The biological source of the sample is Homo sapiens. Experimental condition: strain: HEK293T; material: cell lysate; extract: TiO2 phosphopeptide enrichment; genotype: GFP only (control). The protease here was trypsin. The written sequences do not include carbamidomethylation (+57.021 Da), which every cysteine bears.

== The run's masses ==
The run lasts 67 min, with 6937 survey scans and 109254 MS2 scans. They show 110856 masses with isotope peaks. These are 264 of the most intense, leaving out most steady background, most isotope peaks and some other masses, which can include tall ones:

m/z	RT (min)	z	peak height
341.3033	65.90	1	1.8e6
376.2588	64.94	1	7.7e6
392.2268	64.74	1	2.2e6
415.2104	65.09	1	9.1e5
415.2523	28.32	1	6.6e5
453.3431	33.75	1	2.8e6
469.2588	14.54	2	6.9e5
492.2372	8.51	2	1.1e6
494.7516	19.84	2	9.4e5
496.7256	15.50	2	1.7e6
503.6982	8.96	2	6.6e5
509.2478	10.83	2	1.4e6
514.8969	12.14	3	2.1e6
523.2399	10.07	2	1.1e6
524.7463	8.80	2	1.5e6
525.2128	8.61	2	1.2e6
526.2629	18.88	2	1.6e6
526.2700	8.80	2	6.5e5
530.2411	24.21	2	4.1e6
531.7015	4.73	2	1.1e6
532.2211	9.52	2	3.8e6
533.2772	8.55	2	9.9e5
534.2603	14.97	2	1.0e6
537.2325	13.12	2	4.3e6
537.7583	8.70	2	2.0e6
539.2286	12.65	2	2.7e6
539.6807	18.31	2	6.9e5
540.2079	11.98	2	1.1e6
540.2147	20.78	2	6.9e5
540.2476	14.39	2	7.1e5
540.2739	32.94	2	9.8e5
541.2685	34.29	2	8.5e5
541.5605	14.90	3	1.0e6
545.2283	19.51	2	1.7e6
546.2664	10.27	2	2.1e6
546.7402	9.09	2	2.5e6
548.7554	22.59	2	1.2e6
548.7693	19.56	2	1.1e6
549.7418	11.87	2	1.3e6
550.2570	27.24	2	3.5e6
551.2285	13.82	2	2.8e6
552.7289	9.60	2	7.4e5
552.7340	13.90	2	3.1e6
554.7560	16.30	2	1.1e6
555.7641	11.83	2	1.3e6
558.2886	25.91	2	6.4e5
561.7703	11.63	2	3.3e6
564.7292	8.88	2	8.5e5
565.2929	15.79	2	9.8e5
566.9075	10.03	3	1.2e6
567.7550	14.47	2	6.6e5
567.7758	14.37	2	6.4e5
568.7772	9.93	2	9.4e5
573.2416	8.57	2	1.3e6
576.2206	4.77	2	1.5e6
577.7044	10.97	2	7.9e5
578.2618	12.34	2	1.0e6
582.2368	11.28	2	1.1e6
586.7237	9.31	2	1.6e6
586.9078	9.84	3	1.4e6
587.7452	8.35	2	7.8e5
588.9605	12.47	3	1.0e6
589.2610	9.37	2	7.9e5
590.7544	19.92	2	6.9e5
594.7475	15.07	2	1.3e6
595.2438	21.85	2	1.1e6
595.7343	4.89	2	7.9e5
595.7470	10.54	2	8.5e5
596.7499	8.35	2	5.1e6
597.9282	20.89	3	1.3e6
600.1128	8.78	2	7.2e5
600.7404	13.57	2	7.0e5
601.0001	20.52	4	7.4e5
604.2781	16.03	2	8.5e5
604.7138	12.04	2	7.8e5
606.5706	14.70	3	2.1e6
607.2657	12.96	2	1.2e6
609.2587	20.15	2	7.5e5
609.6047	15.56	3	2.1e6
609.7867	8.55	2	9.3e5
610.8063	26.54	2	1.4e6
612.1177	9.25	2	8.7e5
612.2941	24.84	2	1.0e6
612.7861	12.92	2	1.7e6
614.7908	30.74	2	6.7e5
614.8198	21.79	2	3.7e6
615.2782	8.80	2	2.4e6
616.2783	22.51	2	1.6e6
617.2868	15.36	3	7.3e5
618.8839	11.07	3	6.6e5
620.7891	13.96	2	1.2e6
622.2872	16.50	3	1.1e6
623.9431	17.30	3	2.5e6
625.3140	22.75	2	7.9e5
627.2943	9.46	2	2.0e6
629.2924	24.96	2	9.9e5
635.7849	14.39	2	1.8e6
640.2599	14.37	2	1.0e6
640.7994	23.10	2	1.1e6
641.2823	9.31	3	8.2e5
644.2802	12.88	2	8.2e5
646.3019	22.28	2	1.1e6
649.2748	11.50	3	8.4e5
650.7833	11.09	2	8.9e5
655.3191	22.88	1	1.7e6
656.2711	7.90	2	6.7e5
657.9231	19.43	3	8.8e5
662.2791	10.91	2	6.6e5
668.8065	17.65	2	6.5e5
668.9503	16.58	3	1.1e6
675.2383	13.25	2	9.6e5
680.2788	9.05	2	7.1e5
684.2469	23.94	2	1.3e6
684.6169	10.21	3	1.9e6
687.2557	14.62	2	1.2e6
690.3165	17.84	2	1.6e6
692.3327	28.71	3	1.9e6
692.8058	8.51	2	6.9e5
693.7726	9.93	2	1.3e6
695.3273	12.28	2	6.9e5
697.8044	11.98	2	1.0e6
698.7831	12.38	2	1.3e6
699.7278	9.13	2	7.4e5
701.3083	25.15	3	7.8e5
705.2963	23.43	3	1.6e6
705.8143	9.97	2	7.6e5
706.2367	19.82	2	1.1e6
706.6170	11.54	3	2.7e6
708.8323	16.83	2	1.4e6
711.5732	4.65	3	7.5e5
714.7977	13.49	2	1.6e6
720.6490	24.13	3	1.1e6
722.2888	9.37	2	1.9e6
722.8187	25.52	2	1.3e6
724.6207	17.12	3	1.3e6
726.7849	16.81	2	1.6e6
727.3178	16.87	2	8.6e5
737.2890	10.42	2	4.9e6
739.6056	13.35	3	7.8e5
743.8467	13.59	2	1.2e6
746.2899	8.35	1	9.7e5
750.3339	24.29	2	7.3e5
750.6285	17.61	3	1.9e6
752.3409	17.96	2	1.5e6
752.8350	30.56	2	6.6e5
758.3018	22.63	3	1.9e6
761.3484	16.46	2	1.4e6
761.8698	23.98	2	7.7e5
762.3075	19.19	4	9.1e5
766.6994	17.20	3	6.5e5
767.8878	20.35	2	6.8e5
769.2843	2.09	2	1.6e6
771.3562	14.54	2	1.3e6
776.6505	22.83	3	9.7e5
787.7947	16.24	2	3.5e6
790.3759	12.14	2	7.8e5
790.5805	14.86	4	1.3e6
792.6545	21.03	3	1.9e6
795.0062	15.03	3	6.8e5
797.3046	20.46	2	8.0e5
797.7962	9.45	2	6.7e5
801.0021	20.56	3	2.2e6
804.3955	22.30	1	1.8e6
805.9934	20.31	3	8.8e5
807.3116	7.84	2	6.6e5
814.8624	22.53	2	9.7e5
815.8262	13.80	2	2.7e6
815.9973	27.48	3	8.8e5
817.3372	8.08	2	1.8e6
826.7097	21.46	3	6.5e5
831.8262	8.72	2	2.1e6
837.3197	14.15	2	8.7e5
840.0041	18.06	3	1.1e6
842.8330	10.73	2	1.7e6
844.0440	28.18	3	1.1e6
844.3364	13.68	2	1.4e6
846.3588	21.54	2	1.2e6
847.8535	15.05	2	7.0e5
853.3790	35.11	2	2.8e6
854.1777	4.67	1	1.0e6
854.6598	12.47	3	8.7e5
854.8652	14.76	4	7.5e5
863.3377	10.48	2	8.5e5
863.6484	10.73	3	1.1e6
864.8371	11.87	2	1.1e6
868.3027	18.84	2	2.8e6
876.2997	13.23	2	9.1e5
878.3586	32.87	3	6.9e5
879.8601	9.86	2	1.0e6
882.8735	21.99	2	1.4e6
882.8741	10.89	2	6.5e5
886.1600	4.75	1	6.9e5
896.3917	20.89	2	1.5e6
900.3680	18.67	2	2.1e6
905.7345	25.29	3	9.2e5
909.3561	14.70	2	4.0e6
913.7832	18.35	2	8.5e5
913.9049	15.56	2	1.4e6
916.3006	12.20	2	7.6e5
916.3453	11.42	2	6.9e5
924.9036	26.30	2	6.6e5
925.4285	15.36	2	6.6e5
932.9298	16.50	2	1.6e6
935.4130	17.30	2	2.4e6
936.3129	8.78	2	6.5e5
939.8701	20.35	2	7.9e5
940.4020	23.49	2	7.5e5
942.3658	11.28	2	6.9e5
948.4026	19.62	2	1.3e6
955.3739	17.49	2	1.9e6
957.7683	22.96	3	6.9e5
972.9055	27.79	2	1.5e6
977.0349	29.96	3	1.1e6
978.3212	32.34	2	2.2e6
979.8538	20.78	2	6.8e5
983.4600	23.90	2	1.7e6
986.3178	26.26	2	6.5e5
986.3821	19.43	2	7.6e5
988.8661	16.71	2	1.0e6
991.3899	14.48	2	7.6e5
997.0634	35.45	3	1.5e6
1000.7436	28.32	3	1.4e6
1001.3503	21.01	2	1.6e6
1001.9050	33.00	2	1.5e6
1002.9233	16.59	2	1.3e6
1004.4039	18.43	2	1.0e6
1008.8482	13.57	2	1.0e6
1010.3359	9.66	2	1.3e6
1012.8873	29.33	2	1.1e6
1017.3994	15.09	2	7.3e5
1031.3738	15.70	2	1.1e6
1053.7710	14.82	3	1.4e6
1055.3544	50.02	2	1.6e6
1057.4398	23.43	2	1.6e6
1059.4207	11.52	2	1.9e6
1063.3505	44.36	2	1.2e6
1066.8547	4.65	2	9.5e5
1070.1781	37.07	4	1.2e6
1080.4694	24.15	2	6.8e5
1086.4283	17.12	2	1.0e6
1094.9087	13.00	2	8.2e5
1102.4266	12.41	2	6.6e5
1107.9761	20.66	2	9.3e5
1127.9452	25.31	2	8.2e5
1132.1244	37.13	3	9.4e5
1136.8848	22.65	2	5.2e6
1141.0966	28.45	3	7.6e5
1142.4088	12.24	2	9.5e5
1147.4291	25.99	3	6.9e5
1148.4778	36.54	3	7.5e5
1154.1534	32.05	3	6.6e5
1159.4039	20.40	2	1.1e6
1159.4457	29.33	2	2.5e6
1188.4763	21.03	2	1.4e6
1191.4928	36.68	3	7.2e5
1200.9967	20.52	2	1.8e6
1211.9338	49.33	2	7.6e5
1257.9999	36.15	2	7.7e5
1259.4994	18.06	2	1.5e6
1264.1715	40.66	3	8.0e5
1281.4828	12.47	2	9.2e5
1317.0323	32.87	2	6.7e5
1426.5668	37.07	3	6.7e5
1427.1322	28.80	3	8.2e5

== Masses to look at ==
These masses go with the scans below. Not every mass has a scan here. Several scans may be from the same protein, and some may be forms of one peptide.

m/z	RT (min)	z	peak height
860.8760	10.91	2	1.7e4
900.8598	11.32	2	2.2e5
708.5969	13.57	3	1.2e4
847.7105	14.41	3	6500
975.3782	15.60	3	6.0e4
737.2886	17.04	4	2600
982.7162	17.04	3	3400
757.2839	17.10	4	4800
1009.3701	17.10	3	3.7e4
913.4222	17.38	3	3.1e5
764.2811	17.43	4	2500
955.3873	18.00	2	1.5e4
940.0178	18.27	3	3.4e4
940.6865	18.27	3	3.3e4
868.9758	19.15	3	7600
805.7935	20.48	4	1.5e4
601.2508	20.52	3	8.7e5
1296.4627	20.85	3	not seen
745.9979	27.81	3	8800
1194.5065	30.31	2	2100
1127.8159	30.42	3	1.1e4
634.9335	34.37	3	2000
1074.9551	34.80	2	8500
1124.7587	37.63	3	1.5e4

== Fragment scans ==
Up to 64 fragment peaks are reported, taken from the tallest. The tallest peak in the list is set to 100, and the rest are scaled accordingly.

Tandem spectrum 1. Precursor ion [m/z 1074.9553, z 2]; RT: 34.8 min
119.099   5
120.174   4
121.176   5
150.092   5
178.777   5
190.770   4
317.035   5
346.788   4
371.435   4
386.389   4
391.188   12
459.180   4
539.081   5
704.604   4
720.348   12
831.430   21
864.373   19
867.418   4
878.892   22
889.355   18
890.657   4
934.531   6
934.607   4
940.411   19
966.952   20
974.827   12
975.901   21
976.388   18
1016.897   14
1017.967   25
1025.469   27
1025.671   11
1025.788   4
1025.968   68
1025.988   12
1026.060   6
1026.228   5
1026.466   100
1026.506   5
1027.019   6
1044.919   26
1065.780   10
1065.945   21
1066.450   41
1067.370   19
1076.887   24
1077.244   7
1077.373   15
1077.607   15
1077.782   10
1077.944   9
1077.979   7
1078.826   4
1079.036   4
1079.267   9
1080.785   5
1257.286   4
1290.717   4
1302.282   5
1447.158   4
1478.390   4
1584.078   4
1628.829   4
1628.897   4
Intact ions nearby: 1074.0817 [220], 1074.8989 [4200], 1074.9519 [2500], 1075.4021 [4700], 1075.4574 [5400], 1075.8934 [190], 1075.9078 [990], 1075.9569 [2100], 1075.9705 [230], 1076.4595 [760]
Proposed peptide: TPFKDEIDEFANS(+79.97)PSEDK
P(correct): 30%
Not ruled out: TPFKDEIDEFANSPS(+79.97)EDK (25%)
These differ only in where the modification sits.
Source protein: Chromodomain-helicase-DNA-binding protein 7 (CHD7, Q9P2D1), if the peptide is right
Peak assignments (top candidate):
  391.188 y3
  975.901 y16^2
  831.430 b7
  1025.968 parent-H3PO4^2
  1065.945 parent-H2O^2
  1066.450 parent-NH3^2

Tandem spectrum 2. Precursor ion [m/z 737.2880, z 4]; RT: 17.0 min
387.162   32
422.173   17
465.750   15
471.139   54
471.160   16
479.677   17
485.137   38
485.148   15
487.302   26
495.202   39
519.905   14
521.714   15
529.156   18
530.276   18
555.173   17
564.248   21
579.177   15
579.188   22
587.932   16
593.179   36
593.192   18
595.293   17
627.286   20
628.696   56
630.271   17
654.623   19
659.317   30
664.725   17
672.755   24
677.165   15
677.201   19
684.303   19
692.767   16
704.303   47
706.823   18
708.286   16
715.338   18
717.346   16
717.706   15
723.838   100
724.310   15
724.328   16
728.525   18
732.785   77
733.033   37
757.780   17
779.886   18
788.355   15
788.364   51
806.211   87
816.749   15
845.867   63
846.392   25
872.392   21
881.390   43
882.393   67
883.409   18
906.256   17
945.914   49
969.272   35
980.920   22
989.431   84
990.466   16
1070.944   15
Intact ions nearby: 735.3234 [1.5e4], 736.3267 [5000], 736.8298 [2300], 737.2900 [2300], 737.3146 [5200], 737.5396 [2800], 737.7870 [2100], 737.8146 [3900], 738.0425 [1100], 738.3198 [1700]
Proposed peptide: GRS(+79.97)T(+79.97)DEYSEADEEEEEEEGKPSRK
P(correct): 99%
Not ruled out: n/a
Source protein: Remodeling and spacing factor 1 (RSF1, Q96T23)
Peak assignments:
  487.302 y4
  465.750 y8^2
  530.276 y9^2
  659.317 y11^2
  723.838 y12^2
  788.364 y13^2
  845.867 y14^2
  564.248 y14^3
  881.390 y15^2
  587.932 y15^3
  945.914 y16^2
  989.431 y17^2
  1070.944 y18^2
  677.165 b5
  806.211 b6
  969.272 b7
  485.137 b7^2
  593.179 b9^2
  628.696 b10^2
  715.338 y12-NH3^2
  872.392 y15-H2O^2
  980.920 y17-NH3^2
  579.188 b5-H3PO4
  479.677 b8-H3PO4^2
  677.201 b11-H2O^2
  732.785 parent-H2O^4
  733.033 parent-NH3^4

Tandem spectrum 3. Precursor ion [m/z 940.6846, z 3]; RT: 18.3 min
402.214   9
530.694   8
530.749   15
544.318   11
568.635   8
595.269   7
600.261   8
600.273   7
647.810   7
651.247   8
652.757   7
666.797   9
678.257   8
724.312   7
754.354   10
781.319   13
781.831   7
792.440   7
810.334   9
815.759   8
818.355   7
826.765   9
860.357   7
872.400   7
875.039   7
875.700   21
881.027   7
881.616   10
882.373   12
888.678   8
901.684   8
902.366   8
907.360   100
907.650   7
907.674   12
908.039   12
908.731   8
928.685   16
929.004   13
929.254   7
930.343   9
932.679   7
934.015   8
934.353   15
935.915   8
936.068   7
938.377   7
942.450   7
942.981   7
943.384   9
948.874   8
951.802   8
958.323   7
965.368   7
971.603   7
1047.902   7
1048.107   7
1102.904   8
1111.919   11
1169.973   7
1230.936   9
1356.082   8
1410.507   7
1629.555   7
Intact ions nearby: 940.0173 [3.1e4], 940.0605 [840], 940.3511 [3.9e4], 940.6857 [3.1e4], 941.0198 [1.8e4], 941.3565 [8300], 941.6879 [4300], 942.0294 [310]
Proposed peptide: GRS(+79.97)TDEYS(+79.97)EADEEEEEEEGKPSR selected as M+2
P(correct): 40%
Not ruled out: GRST(+79.97)DEYS(+79.97)EADEEEEEEEGKPSR selected as M+2 (20%); GRSTDEY(+79.97)S(+79.97)EADEEEEEEEGKPSR selected as M+2 (20%)
These differ only in where the modification sits.
Source protein: Remodeling and spacing factor 1 (RSF1, Q96T23), if the peptide is right
Peak assignments (top candidate):
  544.318 y5
  530.749 y9^2
  595.269 y10^2
  724.312 y12^2
  781.831 y13^2
  965.368 y16^2
  1102.904 y18-NH3^2
  958.323 b8-H3PO4
  907.360 parent-H3PO4^3
  934.015 parent-H2O^3
  934.353 parent-H2O^3 M+1

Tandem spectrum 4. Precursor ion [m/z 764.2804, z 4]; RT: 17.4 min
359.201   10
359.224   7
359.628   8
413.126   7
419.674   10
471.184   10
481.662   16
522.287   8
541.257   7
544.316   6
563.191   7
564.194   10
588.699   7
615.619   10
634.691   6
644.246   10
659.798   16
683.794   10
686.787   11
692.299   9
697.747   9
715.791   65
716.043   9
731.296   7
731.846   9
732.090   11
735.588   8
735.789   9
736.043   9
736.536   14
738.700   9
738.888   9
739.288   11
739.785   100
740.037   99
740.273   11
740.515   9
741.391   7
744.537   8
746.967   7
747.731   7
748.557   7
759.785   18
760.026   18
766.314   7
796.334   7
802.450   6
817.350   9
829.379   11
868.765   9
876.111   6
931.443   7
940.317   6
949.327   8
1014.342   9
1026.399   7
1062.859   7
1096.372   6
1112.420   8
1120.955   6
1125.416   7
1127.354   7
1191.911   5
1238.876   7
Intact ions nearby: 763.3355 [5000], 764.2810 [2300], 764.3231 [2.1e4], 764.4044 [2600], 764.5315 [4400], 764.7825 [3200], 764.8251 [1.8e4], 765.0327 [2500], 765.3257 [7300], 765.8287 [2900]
Proposed peptide: RGRS(+79.97)T(+79.97)DEYS(+79.97)EADEEEEEEEGKPSR
P(correct): 45%
Not ruled out: n/a
Source protein: Remodeling and spacing factor 1 (RSF1, Q96T23), if the peptide is right
Peak assignments:
  359.201 y3
  544.316 y5
  931.443 y8
  659.798 y11^2
  817.350 y14^2
  359.628 b5^2
  481.662 b7^2
  563.191 b8^2
  868.765 b13^2
  715.791 y12-NH3^2
  697.747 b11-H3PO4^2
  739.785 parent-H3PO4^4
  759.785 parent-H2O^4
  760.026 parent-NH3^4
  740.037 parent-H3PO4^4 M+1

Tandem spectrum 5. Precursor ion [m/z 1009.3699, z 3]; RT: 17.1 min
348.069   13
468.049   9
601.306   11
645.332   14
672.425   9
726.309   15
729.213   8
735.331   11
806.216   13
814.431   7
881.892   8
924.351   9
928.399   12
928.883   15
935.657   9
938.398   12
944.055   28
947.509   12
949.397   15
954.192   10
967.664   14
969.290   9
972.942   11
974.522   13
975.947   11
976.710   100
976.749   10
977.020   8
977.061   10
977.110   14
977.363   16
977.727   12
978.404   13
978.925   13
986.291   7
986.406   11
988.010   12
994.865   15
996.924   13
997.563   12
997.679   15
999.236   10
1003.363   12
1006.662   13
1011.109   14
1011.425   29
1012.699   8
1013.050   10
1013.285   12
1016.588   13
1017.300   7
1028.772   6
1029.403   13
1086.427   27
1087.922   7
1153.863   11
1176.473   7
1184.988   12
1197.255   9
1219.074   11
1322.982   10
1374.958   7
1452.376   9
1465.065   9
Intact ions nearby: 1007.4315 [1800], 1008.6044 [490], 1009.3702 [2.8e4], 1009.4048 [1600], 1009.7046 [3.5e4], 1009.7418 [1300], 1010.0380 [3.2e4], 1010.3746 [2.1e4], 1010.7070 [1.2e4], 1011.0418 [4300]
Proposed peptide: no confident match

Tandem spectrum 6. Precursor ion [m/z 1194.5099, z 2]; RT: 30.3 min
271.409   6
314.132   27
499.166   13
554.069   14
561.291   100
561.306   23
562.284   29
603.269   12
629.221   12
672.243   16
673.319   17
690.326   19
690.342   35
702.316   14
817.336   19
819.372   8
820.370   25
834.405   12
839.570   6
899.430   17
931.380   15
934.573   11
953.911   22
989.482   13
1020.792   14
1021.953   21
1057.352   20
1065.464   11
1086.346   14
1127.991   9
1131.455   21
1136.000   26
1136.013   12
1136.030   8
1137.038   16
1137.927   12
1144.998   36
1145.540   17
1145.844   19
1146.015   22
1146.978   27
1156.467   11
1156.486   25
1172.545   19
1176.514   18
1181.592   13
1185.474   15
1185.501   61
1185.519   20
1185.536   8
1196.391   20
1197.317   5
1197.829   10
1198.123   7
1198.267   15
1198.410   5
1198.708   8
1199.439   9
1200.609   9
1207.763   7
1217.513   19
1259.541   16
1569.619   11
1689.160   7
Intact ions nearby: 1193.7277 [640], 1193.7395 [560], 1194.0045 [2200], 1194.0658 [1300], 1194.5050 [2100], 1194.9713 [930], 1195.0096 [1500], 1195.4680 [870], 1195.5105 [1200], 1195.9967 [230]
Proposed peptide: VEMDNLDNAQTS(+79.97)GIEEPSETK selected as M+1
P(correct): 80%
Not ruled out: VEMDNLDNAQT(+79.97)SGIEEPSETK selected as M+1 (10%)
These differ only in where the modification sits.
Source protein: Remodeling and spacing factor 1 (RSF1, Q96T23)
Peak assignments (top candidate):
  561.291 y5
  690.326 y6
  819.372 y7
  989.482 y9
  1156.486 y10
  702.316 b6
  817.336 b7
  931.380 b8
  1144.998 parent-H3PO4^2
  1185.501 parent-NH3^2
  820.370 y7 M+1

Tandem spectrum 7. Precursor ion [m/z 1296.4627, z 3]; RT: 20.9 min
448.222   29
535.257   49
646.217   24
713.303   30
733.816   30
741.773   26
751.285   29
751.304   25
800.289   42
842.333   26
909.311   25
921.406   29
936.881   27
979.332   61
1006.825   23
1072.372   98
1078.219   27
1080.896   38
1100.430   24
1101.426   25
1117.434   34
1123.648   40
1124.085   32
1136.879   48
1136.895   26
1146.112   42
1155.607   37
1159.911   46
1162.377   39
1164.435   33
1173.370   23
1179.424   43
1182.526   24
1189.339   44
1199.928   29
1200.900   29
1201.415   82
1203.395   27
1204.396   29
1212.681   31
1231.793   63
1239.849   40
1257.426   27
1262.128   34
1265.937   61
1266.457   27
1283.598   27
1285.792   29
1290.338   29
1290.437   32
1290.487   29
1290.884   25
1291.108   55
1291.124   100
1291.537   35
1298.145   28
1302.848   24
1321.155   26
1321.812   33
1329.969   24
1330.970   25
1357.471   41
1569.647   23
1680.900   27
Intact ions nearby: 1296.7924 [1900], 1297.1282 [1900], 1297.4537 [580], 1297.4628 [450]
Proposed peptide: LPEEDEEEEEEEEEGEDDEDADNDDNSGCSGENK
P(correct): 60%
Not ruled out: n/a
Source protein: Mesoderm induction early response protein 1 (MIER1, Q8N108), if the peptide is right
Peak assignments:
  751.304 y7
  741.773 y14^2
  1200.900 y22^2
  1329.969 y24^2
  713.303 b6
  842.333 b7
  1100.430 b9
  1164.435 y11-H2O
  1290.437 parent-H2O^3
  1101.426 b9 M+1

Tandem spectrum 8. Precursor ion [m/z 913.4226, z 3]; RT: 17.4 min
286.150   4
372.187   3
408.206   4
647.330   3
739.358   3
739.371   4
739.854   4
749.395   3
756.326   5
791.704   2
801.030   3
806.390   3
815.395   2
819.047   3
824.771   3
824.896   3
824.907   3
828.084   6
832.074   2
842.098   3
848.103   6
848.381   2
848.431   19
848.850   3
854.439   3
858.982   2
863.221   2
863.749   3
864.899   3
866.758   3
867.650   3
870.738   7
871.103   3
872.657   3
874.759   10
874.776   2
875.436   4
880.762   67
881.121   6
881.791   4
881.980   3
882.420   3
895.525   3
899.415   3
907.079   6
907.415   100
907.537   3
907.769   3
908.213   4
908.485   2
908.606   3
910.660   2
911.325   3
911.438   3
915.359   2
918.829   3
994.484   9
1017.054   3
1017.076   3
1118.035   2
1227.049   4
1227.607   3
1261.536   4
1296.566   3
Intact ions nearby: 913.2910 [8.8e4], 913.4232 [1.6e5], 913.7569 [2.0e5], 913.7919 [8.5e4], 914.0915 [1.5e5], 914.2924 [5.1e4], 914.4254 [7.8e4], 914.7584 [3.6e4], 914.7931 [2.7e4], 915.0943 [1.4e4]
Proposed peptide: none found

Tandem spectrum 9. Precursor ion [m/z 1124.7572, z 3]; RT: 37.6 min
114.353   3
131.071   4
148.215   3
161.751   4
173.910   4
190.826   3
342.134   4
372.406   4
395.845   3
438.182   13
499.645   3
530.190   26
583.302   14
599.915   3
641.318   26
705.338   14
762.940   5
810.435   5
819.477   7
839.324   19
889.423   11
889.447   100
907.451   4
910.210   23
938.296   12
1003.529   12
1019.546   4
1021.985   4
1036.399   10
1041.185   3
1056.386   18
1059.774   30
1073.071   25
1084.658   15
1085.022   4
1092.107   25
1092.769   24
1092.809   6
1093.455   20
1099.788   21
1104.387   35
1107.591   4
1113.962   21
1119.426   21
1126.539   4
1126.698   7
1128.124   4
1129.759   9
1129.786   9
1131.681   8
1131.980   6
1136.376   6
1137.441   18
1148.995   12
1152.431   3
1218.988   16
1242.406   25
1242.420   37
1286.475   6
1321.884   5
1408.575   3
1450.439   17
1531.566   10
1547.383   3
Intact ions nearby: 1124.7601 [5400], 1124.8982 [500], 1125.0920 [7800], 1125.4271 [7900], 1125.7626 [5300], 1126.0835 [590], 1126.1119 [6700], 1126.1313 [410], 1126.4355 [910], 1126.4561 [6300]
Proposed peptide: YFDTNS(+79.97)EVEEES(+79.97)EEDEDYIPSEDWKK
P(correct): 20%
Not ruled out: YFDT(+79.97)NSEVEEES(+79.97)EEDEDYIPSEDWKK (10%); YFDTNSEVEEES(+79.97)EEDEDY(+79.97)IPSEDWKK (10%); YFDTNS(+79.97)EVEEESEEDEDY(+79.97)IPSEDWKK (5%)
These differ only in where the modification sits.
Source protein: Mesoderm induction early response protein 1 (MIER1, Q8N108), if the peptide is right
Peak assignments (top candidate):
  889.447 y7
  583.302 y9^2
  705.338 y11^2
  1531.566 y24^2
  839.324 b7-H3PO4
  1092.107 parent-H3PO4^3

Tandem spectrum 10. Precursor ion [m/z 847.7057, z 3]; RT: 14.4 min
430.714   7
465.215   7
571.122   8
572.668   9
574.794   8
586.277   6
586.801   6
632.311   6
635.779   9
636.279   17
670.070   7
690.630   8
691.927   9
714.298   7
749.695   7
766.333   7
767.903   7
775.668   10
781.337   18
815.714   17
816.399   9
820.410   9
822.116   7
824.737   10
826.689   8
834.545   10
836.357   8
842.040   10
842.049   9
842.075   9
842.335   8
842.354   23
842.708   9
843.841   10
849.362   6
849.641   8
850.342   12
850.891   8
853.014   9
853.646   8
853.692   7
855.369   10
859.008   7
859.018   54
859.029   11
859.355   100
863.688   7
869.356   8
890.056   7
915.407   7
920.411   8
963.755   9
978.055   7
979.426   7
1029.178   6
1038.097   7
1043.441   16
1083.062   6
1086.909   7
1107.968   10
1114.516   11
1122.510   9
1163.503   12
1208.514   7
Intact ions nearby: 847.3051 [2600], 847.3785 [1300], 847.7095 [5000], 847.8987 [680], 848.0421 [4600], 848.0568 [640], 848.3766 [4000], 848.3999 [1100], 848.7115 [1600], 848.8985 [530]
Proposed peptide: AQQQEEQGS(+79.97)VNDVKEEEKEEK
P(correct): 90%
Not ruled out: n/a
Source protein: Ribosomal biogenesis protein LAS1L (LAS1L, Q9Y4W2)
Peak assignments:
  920.411 y7
  1043.441 y17^2
  781.337 y19^3
  714.298 b6
  842.354 b7
  1122.510 y19-H3PO4^2
  842.040 parent-NH3^3

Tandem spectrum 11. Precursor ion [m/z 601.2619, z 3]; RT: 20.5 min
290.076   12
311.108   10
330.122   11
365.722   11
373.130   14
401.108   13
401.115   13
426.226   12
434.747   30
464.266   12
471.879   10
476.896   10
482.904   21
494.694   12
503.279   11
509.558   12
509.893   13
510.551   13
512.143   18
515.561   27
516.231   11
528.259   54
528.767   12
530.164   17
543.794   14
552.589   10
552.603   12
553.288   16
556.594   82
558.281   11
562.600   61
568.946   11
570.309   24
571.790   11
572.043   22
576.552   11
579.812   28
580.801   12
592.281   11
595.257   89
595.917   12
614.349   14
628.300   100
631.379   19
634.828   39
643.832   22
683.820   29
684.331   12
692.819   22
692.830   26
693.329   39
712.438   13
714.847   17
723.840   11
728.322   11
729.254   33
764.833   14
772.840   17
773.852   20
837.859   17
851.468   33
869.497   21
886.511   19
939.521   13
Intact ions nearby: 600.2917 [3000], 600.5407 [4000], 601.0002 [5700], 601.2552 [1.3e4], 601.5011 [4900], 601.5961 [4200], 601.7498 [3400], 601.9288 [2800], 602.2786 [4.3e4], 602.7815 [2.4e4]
Proposed peptide: QECEAEAS(+79.97)SVKNELK
P(correct): 70%
Not ruled out: QECEAEASS(+79.97)VKNELK (25%)
These differ only in where the modification sits.
Source protein: Chromodomain-helicase-DNA-binding protein 7 (CHD7, Q9P2D1)
Peak assignments (top candidate):
  503.279 y4
  631.379 y5
  365.722 y6^2
  528.259 y9^2
  628.300 y11^2
  692.819 y12^2
  772.840 y13^2
  515.561 y13^3
  614.349 y5-NH3
  712.438 y6-H2O
  886.511 y8-H3PO4
  543.794 y10-H3PO4^2
  643.832 y12-H3PO4^2
  683.820 y12-H2O^2
  723.840 y13-H3PO4^2
  401.115 b3-NH3
  530.164 b4-NH3
  729.254 b6-H2O
  595.257 parent-H2O^3

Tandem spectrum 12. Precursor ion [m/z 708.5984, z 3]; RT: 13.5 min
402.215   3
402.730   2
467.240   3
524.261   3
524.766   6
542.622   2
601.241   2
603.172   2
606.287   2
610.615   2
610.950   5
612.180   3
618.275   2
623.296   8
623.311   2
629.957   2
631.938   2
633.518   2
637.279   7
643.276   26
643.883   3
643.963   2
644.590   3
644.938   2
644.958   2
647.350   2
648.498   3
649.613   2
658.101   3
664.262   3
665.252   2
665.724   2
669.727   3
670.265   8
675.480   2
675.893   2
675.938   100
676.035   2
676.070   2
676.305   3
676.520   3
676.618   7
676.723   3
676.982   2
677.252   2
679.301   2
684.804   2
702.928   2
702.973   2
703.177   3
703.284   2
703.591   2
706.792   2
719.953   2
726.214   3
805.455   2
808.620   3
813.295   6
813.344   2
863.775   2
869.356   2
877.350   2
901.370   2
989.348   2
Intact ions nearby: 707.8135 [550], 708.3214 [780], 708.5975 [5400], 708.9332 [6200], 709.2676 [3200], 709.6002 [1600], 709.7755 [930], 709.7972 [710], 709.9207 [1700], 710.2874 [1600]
Proposed peptide: RQINYKEDS(+79.97)ES(+79.97)DGS(+79.97)QK
P(correct): 60%
Not ruled out: n/a
Source protein: Remodeling and spacing factor 1 (RSF1, Q96T23), if the peptide is right
Peak assignments:
  863.775 y13^2
  524.261 b8^2
  813.295 b12^2
  989.348 b15^2
  612.180 y10-H3PO4^2
  623.296 b10-H3PO4^2
  706.792 b11-H3PO4^2
  675.938 parent-H3PO4^3
  702.928 parent-NH3^3

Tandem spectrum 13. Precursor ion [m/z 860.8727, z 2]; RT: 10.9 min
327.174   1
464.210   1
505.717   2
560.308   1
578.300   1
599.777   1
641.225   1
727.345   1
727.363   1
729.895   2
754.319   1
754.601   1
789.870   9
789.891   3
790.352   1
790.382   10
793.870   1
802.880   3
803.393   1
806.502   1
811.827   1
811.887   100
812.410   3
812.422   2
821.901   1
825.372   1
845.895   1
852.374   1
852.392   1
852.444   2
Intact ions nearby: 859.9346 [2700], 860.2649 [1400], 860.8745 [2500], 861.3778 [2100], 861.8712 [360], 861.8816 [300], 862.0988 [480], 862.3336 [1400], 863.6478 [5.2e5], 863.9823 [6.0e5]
Proposed peptide: TS(+79.97)RDTSPSSGSAVSSSK
P(correct): 15%
Not ruled out: TSRDT(+79.97)SPSSGSAVSSSK (10%); TSRDTS(+79.97)PSSGSAVSSSK (10%); T(+79.97)SRDTSPSSGSAVSSSK (5%)
These differ only in where the modification sits.
Source protein: Periphilin-1 (PPHLN1, Q8NEY8), if the peptide is right
Peak assignments (top candidate):
  641.225 b5
  560.308 y6-H2O
  327.174 b3-H3PO4
  727.345 b7-H3PO4
  811.887 parent-H3PO4^2
  852.374 parent-NH3^2

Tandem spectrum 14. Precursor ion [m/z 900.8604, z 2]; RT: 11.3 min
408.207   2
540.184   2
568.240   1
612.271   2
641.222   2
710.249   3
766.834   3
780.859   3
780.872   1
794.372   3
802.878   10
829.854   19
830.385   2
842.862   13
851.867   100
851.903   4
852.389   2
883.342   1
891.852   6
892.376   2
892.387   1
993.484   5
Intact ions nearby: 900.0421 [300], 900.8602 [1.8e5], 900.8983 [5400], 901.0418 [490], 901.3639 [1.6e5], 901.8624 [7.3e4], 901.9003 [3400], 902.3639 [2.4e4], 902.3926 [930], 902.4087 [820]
Proposed peptide: TS(+79.97)RDTS(+79.97)PSSGSAVSSSK
P(correct): 65%
Not ruled out: T(+79.97)SRDTS(+79.97)PSSGSAVSSSK (15%)
These differ only in where the modification sits.
Source protein: Periphilin-1 (PPHLN1, Q8NEY8)
Peak assignments (top candidate):
  408.207 y4
  993.484 y11
  766.834 y15^2
  540.184 b4
  641.222 b5
  710.249 b6-H3PO4
  851.867 parent-H3PO4^2
  891.852 parent-H2O^2

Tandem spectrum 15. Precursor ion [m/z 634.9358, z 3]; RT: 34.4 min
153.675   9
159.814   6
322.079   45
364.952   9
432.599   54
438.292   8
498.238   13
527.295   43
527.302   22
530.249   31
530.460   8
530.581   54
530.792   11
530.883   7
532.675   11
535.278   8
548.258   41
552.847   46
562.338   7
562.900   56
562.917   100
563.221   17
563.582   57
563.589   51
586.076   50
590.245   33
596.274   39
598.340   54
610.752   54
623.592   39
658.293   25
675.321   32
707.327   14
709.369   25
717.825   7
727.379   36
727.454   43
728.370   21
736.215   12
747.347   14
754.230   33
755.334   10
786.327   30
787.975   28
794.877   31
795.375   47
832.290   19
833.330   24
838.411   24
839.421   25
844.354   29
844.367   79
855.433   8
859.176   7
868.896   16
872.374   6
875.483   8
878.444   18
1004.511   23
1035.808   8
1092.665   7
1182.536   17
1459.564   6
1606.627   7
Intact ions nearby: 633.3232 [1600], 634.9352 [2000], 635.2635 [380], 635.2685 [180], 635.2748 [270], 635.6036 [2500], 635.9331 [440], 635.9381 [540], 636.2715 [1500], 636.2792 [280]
Proposed peptide: ESPGS(+79.97)SEFFQEAVSHGK
P(correct): 45%
Not ruled out: ESPGSS(+79.97)EFFQEAVSHGK (25%); ES(+79.97)PGSSEFFQEAVSHGK (15%)
These differ only in where the modification sits.
Source protein: Mesoderm induction early response protein 1 (MIER1, Q8N108)
Peak assignments (top candidate):
  527.295 y5
  598.340 y6
  727.379 y7
  855.433 y8
  754.230 b7
  709.369 y7-H2O
  838.411 y8-NH3
  786.327 y14-H2O^2
  794.877 y15-H3PO4^2
  736.215 b7-H2O
  795.375 y15-H3PO4^2 M+1
  839.421 y8-NH3 M+1

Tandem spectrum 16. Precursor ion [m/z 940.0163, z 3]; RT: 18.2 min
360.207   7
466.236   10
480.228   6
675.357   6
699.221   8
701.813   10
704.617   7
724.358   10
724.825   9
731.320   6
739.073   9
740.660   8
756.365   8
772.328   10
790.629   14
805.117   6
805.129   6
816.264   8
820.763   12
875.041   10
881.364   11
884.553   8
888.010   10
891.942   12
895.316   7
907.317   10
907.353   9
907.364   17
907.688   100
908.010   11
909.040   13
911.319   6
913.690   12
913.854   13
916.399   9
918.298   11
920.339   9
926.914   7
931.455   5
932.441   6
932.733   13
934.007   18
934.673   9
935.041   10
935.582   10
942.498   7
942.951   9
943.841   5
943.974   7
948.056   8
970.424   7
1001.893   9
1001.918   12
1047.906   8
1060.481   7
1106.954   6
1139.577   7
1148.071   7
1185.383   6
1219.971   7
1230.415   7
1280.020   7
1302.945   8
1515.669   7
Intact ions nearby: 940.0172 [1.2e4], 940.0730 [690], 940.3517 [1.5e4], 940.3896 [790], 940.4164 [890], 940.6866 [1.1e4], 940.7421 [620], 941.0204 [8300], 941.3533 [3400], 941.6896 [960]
Proposed peptide: GRS(+79.97)TDEYS(+79.97)EADEEEEEEEGKPSR
P(correct): 15%
Not ruled out: GRSTDEY(+79.97)S(+79.97)EADEEEEEEEGKPSR (15%); GRS(+79.97)TDEY(+79.97)SEADEEEEEEEGKPSR (10%); GRST(+79.97)DEYS(+79.97)EADEEEEEEEGKPSR (5%)
These differ only in where the modification sits.
Source protein: Remodeling and spacing factor 1 (RSF1, Q96T23), if the peptide is right
Peak assignments (top candidate):
  931.455 y8
  466.236 y8^2
  1060.481 y9
  1302.945 y21^2
  1230.415 b20^2
  895.316 b15-H3PO4^2
  907.353 parent-H3PO4^3
  934.007 parent-H2O^3

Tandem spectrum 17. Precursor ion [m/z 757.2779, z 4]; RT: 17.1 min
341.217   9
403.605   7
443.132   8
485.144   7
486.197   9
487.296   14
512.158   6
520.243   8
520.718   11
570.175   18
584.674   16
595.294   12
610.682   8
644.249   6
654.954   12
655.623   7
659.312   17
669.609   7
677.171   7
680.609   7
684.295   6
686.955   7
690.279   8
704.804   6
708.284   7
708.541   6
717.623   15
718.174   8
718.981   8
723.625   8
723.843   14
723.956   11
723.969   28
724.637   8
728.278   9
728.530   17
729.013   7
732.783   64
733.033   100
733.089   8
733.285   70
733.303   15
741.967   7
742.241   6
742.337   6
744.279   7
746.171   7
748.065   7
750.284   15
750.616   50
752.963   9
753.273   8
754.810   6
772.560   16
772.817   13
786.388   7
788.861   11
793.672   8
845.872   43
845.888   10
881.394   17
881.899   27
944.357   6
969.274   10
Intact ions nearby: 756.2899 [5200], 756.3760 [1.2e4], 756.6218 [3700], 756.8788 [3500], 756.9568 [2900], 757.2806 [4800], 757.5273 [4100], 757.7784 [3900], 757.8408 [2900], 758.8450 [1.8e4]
Proposed peptide: GRS(+79.97)T(+79.97)DEYS(+79.97)EADEEEEEEEGKPSRK
P(correct): 45%
Not ruled out: GRS(+79.97)TDEY(+79.97)S(+79.97)EADEEEEEEEGKPSRK (15%); GRST(+79.97)DEY(+79.97)S(+79.97)EADEEEEEEEGKPSRK (10%); GRS(+79.97)T(+79.97)DEY(+79.97)SEADEEEEEEEGKPSRK (5%)
These differ only in where the modification sits.
Source protein: Remodeling and spacing factor 1 (RSF1, Q96T23), if the peptide is right
Peak assignments (top candidate):
  487.296 y4
  659.312 y11^2
  723.843 y12^2
  845.872 y14^2
  881.394 y15^2
  677.171 b5
  403.605 b6^2
  969.274 b7
  485.144 b7^2
  732.783 parent-H3PO4^4
  733.033 parent-H3PO4^4 M+1
  733.285 parent-H3PO4^4 M+2
  881.899 y15^2 M+1

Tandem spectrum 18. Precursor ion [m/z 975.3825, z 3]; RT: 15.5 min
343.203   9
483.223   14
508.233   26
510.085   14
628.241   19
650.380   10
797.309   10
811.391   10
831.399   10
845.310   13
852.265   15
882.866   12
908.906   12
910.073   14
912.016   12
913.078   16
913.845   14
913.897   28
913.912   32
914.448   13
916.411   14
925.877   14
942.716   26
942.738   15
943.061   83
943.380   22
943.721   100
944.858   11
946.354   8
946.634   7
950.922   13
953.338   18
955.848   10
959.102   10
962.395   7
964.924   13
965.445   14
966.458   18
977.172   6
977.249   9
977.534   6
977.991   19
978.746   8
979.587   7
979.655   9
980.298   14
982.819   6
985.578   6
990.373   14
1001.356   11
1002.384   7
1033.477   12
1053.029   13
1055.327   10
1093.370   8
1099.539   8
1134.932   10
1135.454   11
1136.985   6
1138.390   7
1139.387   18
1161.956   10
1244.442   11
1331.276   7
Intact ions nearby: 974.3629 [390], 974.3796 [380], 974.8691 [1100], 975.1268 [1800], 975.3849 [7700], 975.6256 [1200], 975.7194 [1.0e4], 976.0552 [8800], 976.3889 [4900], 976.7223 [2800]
Proposed peptide: LHRIET(+79.97)DEEES(+79.97)CDNAHGDANQPAR
P(correct): 60%
Not ruled out: n/a
Source protein: Remodeling and spacing factor 1 (RSF1, Q96T23), if the peptide is right
Peak assignments:
  343.203 y3
  965.445 y9
  483.223 y9^2
  990.373 y17^2
  1138.390 y19^2
  942.716 parent-H3PO4^3

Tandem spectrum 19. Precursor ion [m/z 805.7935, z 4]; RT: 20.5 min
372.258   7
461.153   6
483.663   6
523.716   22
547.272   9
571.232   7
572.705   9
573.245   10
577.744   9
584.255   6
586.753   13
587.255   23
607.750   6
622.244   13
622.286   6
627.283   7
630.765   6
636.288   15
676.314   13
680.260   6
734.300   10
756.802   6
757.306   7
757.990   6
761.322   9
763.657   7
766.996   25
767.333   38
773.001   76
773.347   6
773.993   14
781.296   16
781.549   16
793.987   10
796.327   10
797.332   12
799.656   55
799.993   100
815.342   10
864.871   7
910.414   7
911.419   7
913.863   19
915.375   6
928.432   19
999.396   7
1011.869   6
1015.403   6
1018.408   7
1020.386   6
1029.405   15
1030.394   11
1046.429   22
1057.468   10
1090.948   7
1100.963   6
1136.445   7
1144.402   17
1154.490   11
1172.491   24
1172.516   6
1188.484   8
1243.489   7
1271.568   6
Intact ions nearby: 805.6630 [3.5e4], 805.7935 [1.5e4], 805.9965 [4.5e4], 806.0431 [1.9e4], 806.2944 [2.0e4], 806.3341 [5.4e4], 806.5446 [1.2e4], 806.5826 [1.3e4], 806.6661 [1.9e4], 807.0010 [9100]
Proposed peptide: HNQGDS(+79.97)DDDVEETHPMDGNDSDY(+79.97)DPKK
P(correct): 50%
Not ruled out: HNQGDS(+79.97)DDDVEETHPMDGNDS(+79.97)DYDPKK (5%)
These differ only in where the modification sits.
Source protein: REST corepressor 3 (RCOR3, Q9P2K3), if the peptide is right
Peak assignments (top candidate):
  372.258 y3
  781.296 y13^2
  1029.405 y17^2
  1136.445 y19^2
  1030.394 y8-NH3
  1144.402 y9-NH3
  572.705 y9-NH3^2
  1020.386 y17-H2O^2
  483.663 b9-H3PO4^2

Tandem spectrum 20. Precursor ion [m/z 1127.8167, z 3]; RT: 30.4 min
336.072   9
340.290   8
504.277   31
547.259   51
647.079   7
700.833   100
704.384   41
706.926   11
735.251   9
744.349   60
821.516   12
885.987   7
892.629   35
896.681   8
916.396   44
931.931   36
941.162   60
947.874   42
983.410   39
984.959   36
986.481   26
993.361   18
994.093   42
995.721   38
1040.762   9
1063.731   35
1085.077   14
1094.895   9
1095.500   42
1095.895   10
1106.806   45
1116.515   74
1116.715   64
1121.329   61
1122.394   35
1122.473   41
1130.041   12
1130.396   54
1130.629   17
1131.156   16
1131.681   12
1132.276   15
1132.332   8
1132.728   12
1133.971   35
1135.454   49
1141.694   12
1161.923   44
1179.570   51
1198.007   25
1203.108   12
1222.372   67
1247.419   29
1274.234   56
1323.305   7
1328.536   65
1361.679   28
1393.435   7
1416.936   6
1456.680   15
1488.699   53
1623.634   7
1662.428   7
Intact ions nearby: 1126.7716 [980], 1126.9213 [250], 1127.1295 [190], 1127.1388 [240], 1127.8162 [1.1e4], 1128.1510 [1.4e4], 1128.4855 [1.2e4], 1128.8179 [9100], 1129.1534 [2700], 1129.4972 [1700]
Proposed peptide: FRENPDQVEPEDGS(+79.97)DVSPGPNSEDSIEEVK
P(correct): 30%
Not ruled out: FRENPDQVEPEDGSDVS(+79.97)PGPNSEDSIEEVK (25%)
These differ only in where the modification sits.
Source protein: Isoform 3 of Ligand-dependent corepressor (LCOR, Q96JN0-3), if the peptide is right
Peak assignments (top candidate):
  704.384 y6
  700.833 y13^2
  744.349 y14^2
  1133.971 y21^2
  547.259 b4
  986.481 b8
  947.874 b16^2

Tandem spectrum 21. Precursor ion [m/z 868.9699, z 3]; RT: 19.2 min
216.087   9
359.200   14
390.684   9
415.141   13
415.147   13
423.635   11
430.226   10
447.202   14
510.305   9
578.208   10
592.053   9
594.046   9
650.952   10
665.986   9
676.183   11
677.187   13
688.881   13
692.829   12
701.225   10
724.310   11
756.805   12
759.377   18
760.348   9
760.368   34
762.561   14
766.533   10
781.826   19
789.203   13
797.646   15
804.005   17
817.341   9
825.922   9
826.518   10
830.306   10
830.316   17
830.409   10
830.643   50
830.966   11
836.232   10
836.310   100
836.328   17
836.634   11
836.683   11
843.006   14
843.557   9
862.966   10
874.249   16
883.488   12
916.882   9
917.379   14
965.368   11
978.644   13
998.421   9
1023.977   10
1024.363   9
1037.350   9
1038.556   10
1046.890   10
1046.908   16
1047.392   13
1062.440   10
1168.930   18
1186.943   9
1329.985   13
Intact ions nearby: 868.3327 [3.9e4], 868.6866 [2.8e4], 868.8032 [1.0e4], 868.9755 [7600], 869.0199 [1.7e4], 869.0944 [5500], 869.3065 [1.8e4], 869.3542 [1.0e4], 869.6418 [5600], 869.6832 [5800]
Proposed peptide: S(+79.97)TDEYS(+79.97)EADEEEEEEEGKPSR
P(correct): 80%
Not ruled out: ST(+79.97)DEYS(+79.97)EADEEEEEEEGKPSR (10%)
These differ only in where the modification sits.
Source protein: Remodeling and spacing factor 1 (RSF1, Q96T23)
Peak assignments (top candidate):
  359.200 y3
  724.310 y12^2
  781.826 y13^2
  817.341 y14^2
  965.368 y16^2
  1046.890 y17^2
  1168.930 y19^2
  676.183 b5
  1062.440 y18-H3PO4^2
  415.147 b4-H3PO4
  578.208 b5-H3PO4
  874.249 b7-H3PO4
  836.310 parent-H3PO4^3
  862.966 parent-H2O^3
  1047.392 y17^2 M+1

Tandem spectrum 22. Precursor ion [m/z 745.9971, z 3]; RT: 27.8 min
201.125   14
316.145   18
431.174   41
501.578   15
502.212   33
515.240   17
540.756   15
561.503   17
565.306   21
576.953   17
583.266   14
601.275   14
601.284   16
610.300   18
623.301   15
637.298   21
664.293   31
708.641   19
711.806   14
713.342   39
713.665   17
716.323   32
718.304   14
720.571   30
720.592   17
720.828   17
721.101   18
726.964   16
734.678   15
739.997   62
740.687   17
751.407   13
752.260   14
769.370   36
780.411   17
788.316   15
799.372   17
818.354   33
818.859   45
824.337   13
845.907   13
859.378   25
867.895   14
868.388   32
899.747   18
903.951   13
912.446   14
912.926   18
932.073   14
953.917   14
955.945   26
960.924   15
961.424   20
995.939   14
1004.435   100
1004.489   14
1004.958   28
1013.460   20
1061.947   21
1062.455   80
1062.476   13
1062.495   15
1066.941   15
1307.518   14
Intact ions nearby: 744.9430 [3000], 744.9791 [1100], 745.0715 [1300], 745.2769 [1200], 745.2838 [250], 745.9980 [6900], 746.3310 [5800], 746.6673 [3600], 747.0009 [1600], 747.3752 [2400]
Proposed peptide: LDSDAVNTIESQSVS(+79.97)PDHNK
P(correct): 65%
Not ruled out: LDSDAVNTIESQS(+79.97)VSPDHNK (15%); LDSDAVNTIES(+79.97)QSVSPDHNK (10%)
These differ only in where the modification sits.
Source protein: tRNA dimethylallyltransferase (TRIT1, Q9H3H1)
Peak assignments (top candidate):
  610.300 y5
  1307.518 y11
  818.354 y14^2
  867.895 y15^2
  960.924 y17^2
  1004.435 y18^2
  1061.947 y19^2
  316.145 b3
  431.174 b4
  502.212 b5
  601.284 b6
  540.756 y10-H3PO4^2
  769.370 y14-H3PO4^2
  859.378 y15-NH3^2
  995.939 y18-NH3^2
  583.266 b6-H2O
  912.446 b9-NH3
  201.125 a2
  713.342 parent-H3PO4^3
  739.997 parent-H2O^3
  818.859 y14^2 M+1
  961.424 y17^2 M+1

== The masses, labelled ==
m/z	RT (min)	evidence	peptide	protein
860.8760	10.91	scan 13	TS(+79.97)RDTSPSSGSAVSSSK (only a guess)	PPHLN1, if the peptide is right
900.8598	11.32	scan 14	TS(+79.97)RDTS(+79.97)PSSGSAVSSSK (site uncertain)	PPHLN1
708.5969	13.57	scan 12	RQINYKEDS(+79.97)ES(+79.97)DGS(+79.97)QK (uncertain)	RSF1, if the peptide is right
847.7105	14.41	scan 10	AQQQEEQGS(+79.97)VNDVKEEEKEEK	LAS1L
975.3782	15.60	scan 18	LHRIET(+79.97)DEEES(+79.97)CDNAHGDANQPAR (uncertain)	RSF1, if the peptide is right
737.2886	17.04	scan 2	GRS(+79.97)T(+79.97)DEYSEADEEEEEEEGKPSRK	RSF1
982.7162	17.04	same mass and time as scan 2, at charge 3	GRS(+79.97)T(+79.97)DEYSEADEEEEEEEGKPSRK	RSF1
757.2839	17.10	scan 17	GRS(+79.97)T(+79.97)DEYS(+79.97)EADEEEEEEEGKPSRK (only a guess)	RSF1, if the peptide is right
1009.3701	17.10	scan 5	not assigned	-
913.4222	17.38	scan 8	not assigned	-
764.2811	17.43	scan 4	RGRS(+79.97)T(+79.97)DEYS(+79.97)EADEEEEEEEGKPSR (only a guess)	RSF1, if the peptide is right
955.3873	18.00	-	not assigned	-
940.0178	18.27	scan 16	GRS(+79.97)TDEYS(+79.97)EADEEEEEEEGKPSR (only a guess)	RSF1, if the peptide is right
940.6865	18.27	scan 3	GRS(+79.97)TDEYS(+79.97)EADEEEEEEEGKPSR selected as M+2 (only a guess)	RSF1, if the peptide is right
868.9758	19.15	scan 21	S(+79.97)TDEYS(+79.97)EADEEEEEEEGKPSR (site uncertain)	RSF1
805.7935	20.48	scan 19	HNQGDS(+79.97)DDDVEETHPMDGNDSDY(+79.97)DPKK (uncertain)	RCOR3, if the peptide is right
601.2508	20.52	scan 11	QECEAEAS(+79.97)SVKNELK (site uncertain)	CHD7
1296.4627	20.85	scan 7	LPEEDEEEEEEEEEGEDDEDADNDDNSGCSGENK (uncertain)	MIER1, if the peptide is right
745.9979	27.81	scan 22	LDSDAVNTIESQSVS(+79.97)PDHNK (site uncertain)	TRIT1
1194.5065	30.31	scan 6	VEMDNLDNAQTS(+79.97)GIEEPSETK selected as M+1 (site uncertain)	RSF1
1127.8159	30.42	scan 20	FRENPDQVEPEDGS(+79.97)DVSPGPNSEDSIEEVK (only a guess)	LCOR, if the peptide is right
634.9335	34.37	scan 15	ESPGS(+79.97)SEFFQEAVSHGK (site uncertain)	MIER1
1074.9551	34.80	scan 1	TPFKDEIDEFANS(+79.97)PSEDK (only a guess)	CHD7, if the peptide is right
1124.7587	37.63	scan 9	YFDTNS(+79.97)EVEEES(+79.97)EEDEDYIPSEDWKK (only a guess)	MIER1, if the peptide is right

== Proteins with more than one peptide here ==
- Scans 2, 6 and 21: 3 peptides of Remodeling and spacing factor 1 (RSF1, Q96T23). These scans cover residues 678-698 and 1275-1298 of its 1441 residues. Scans 3, 4, 12, 16, 17 and 18 may belong here too.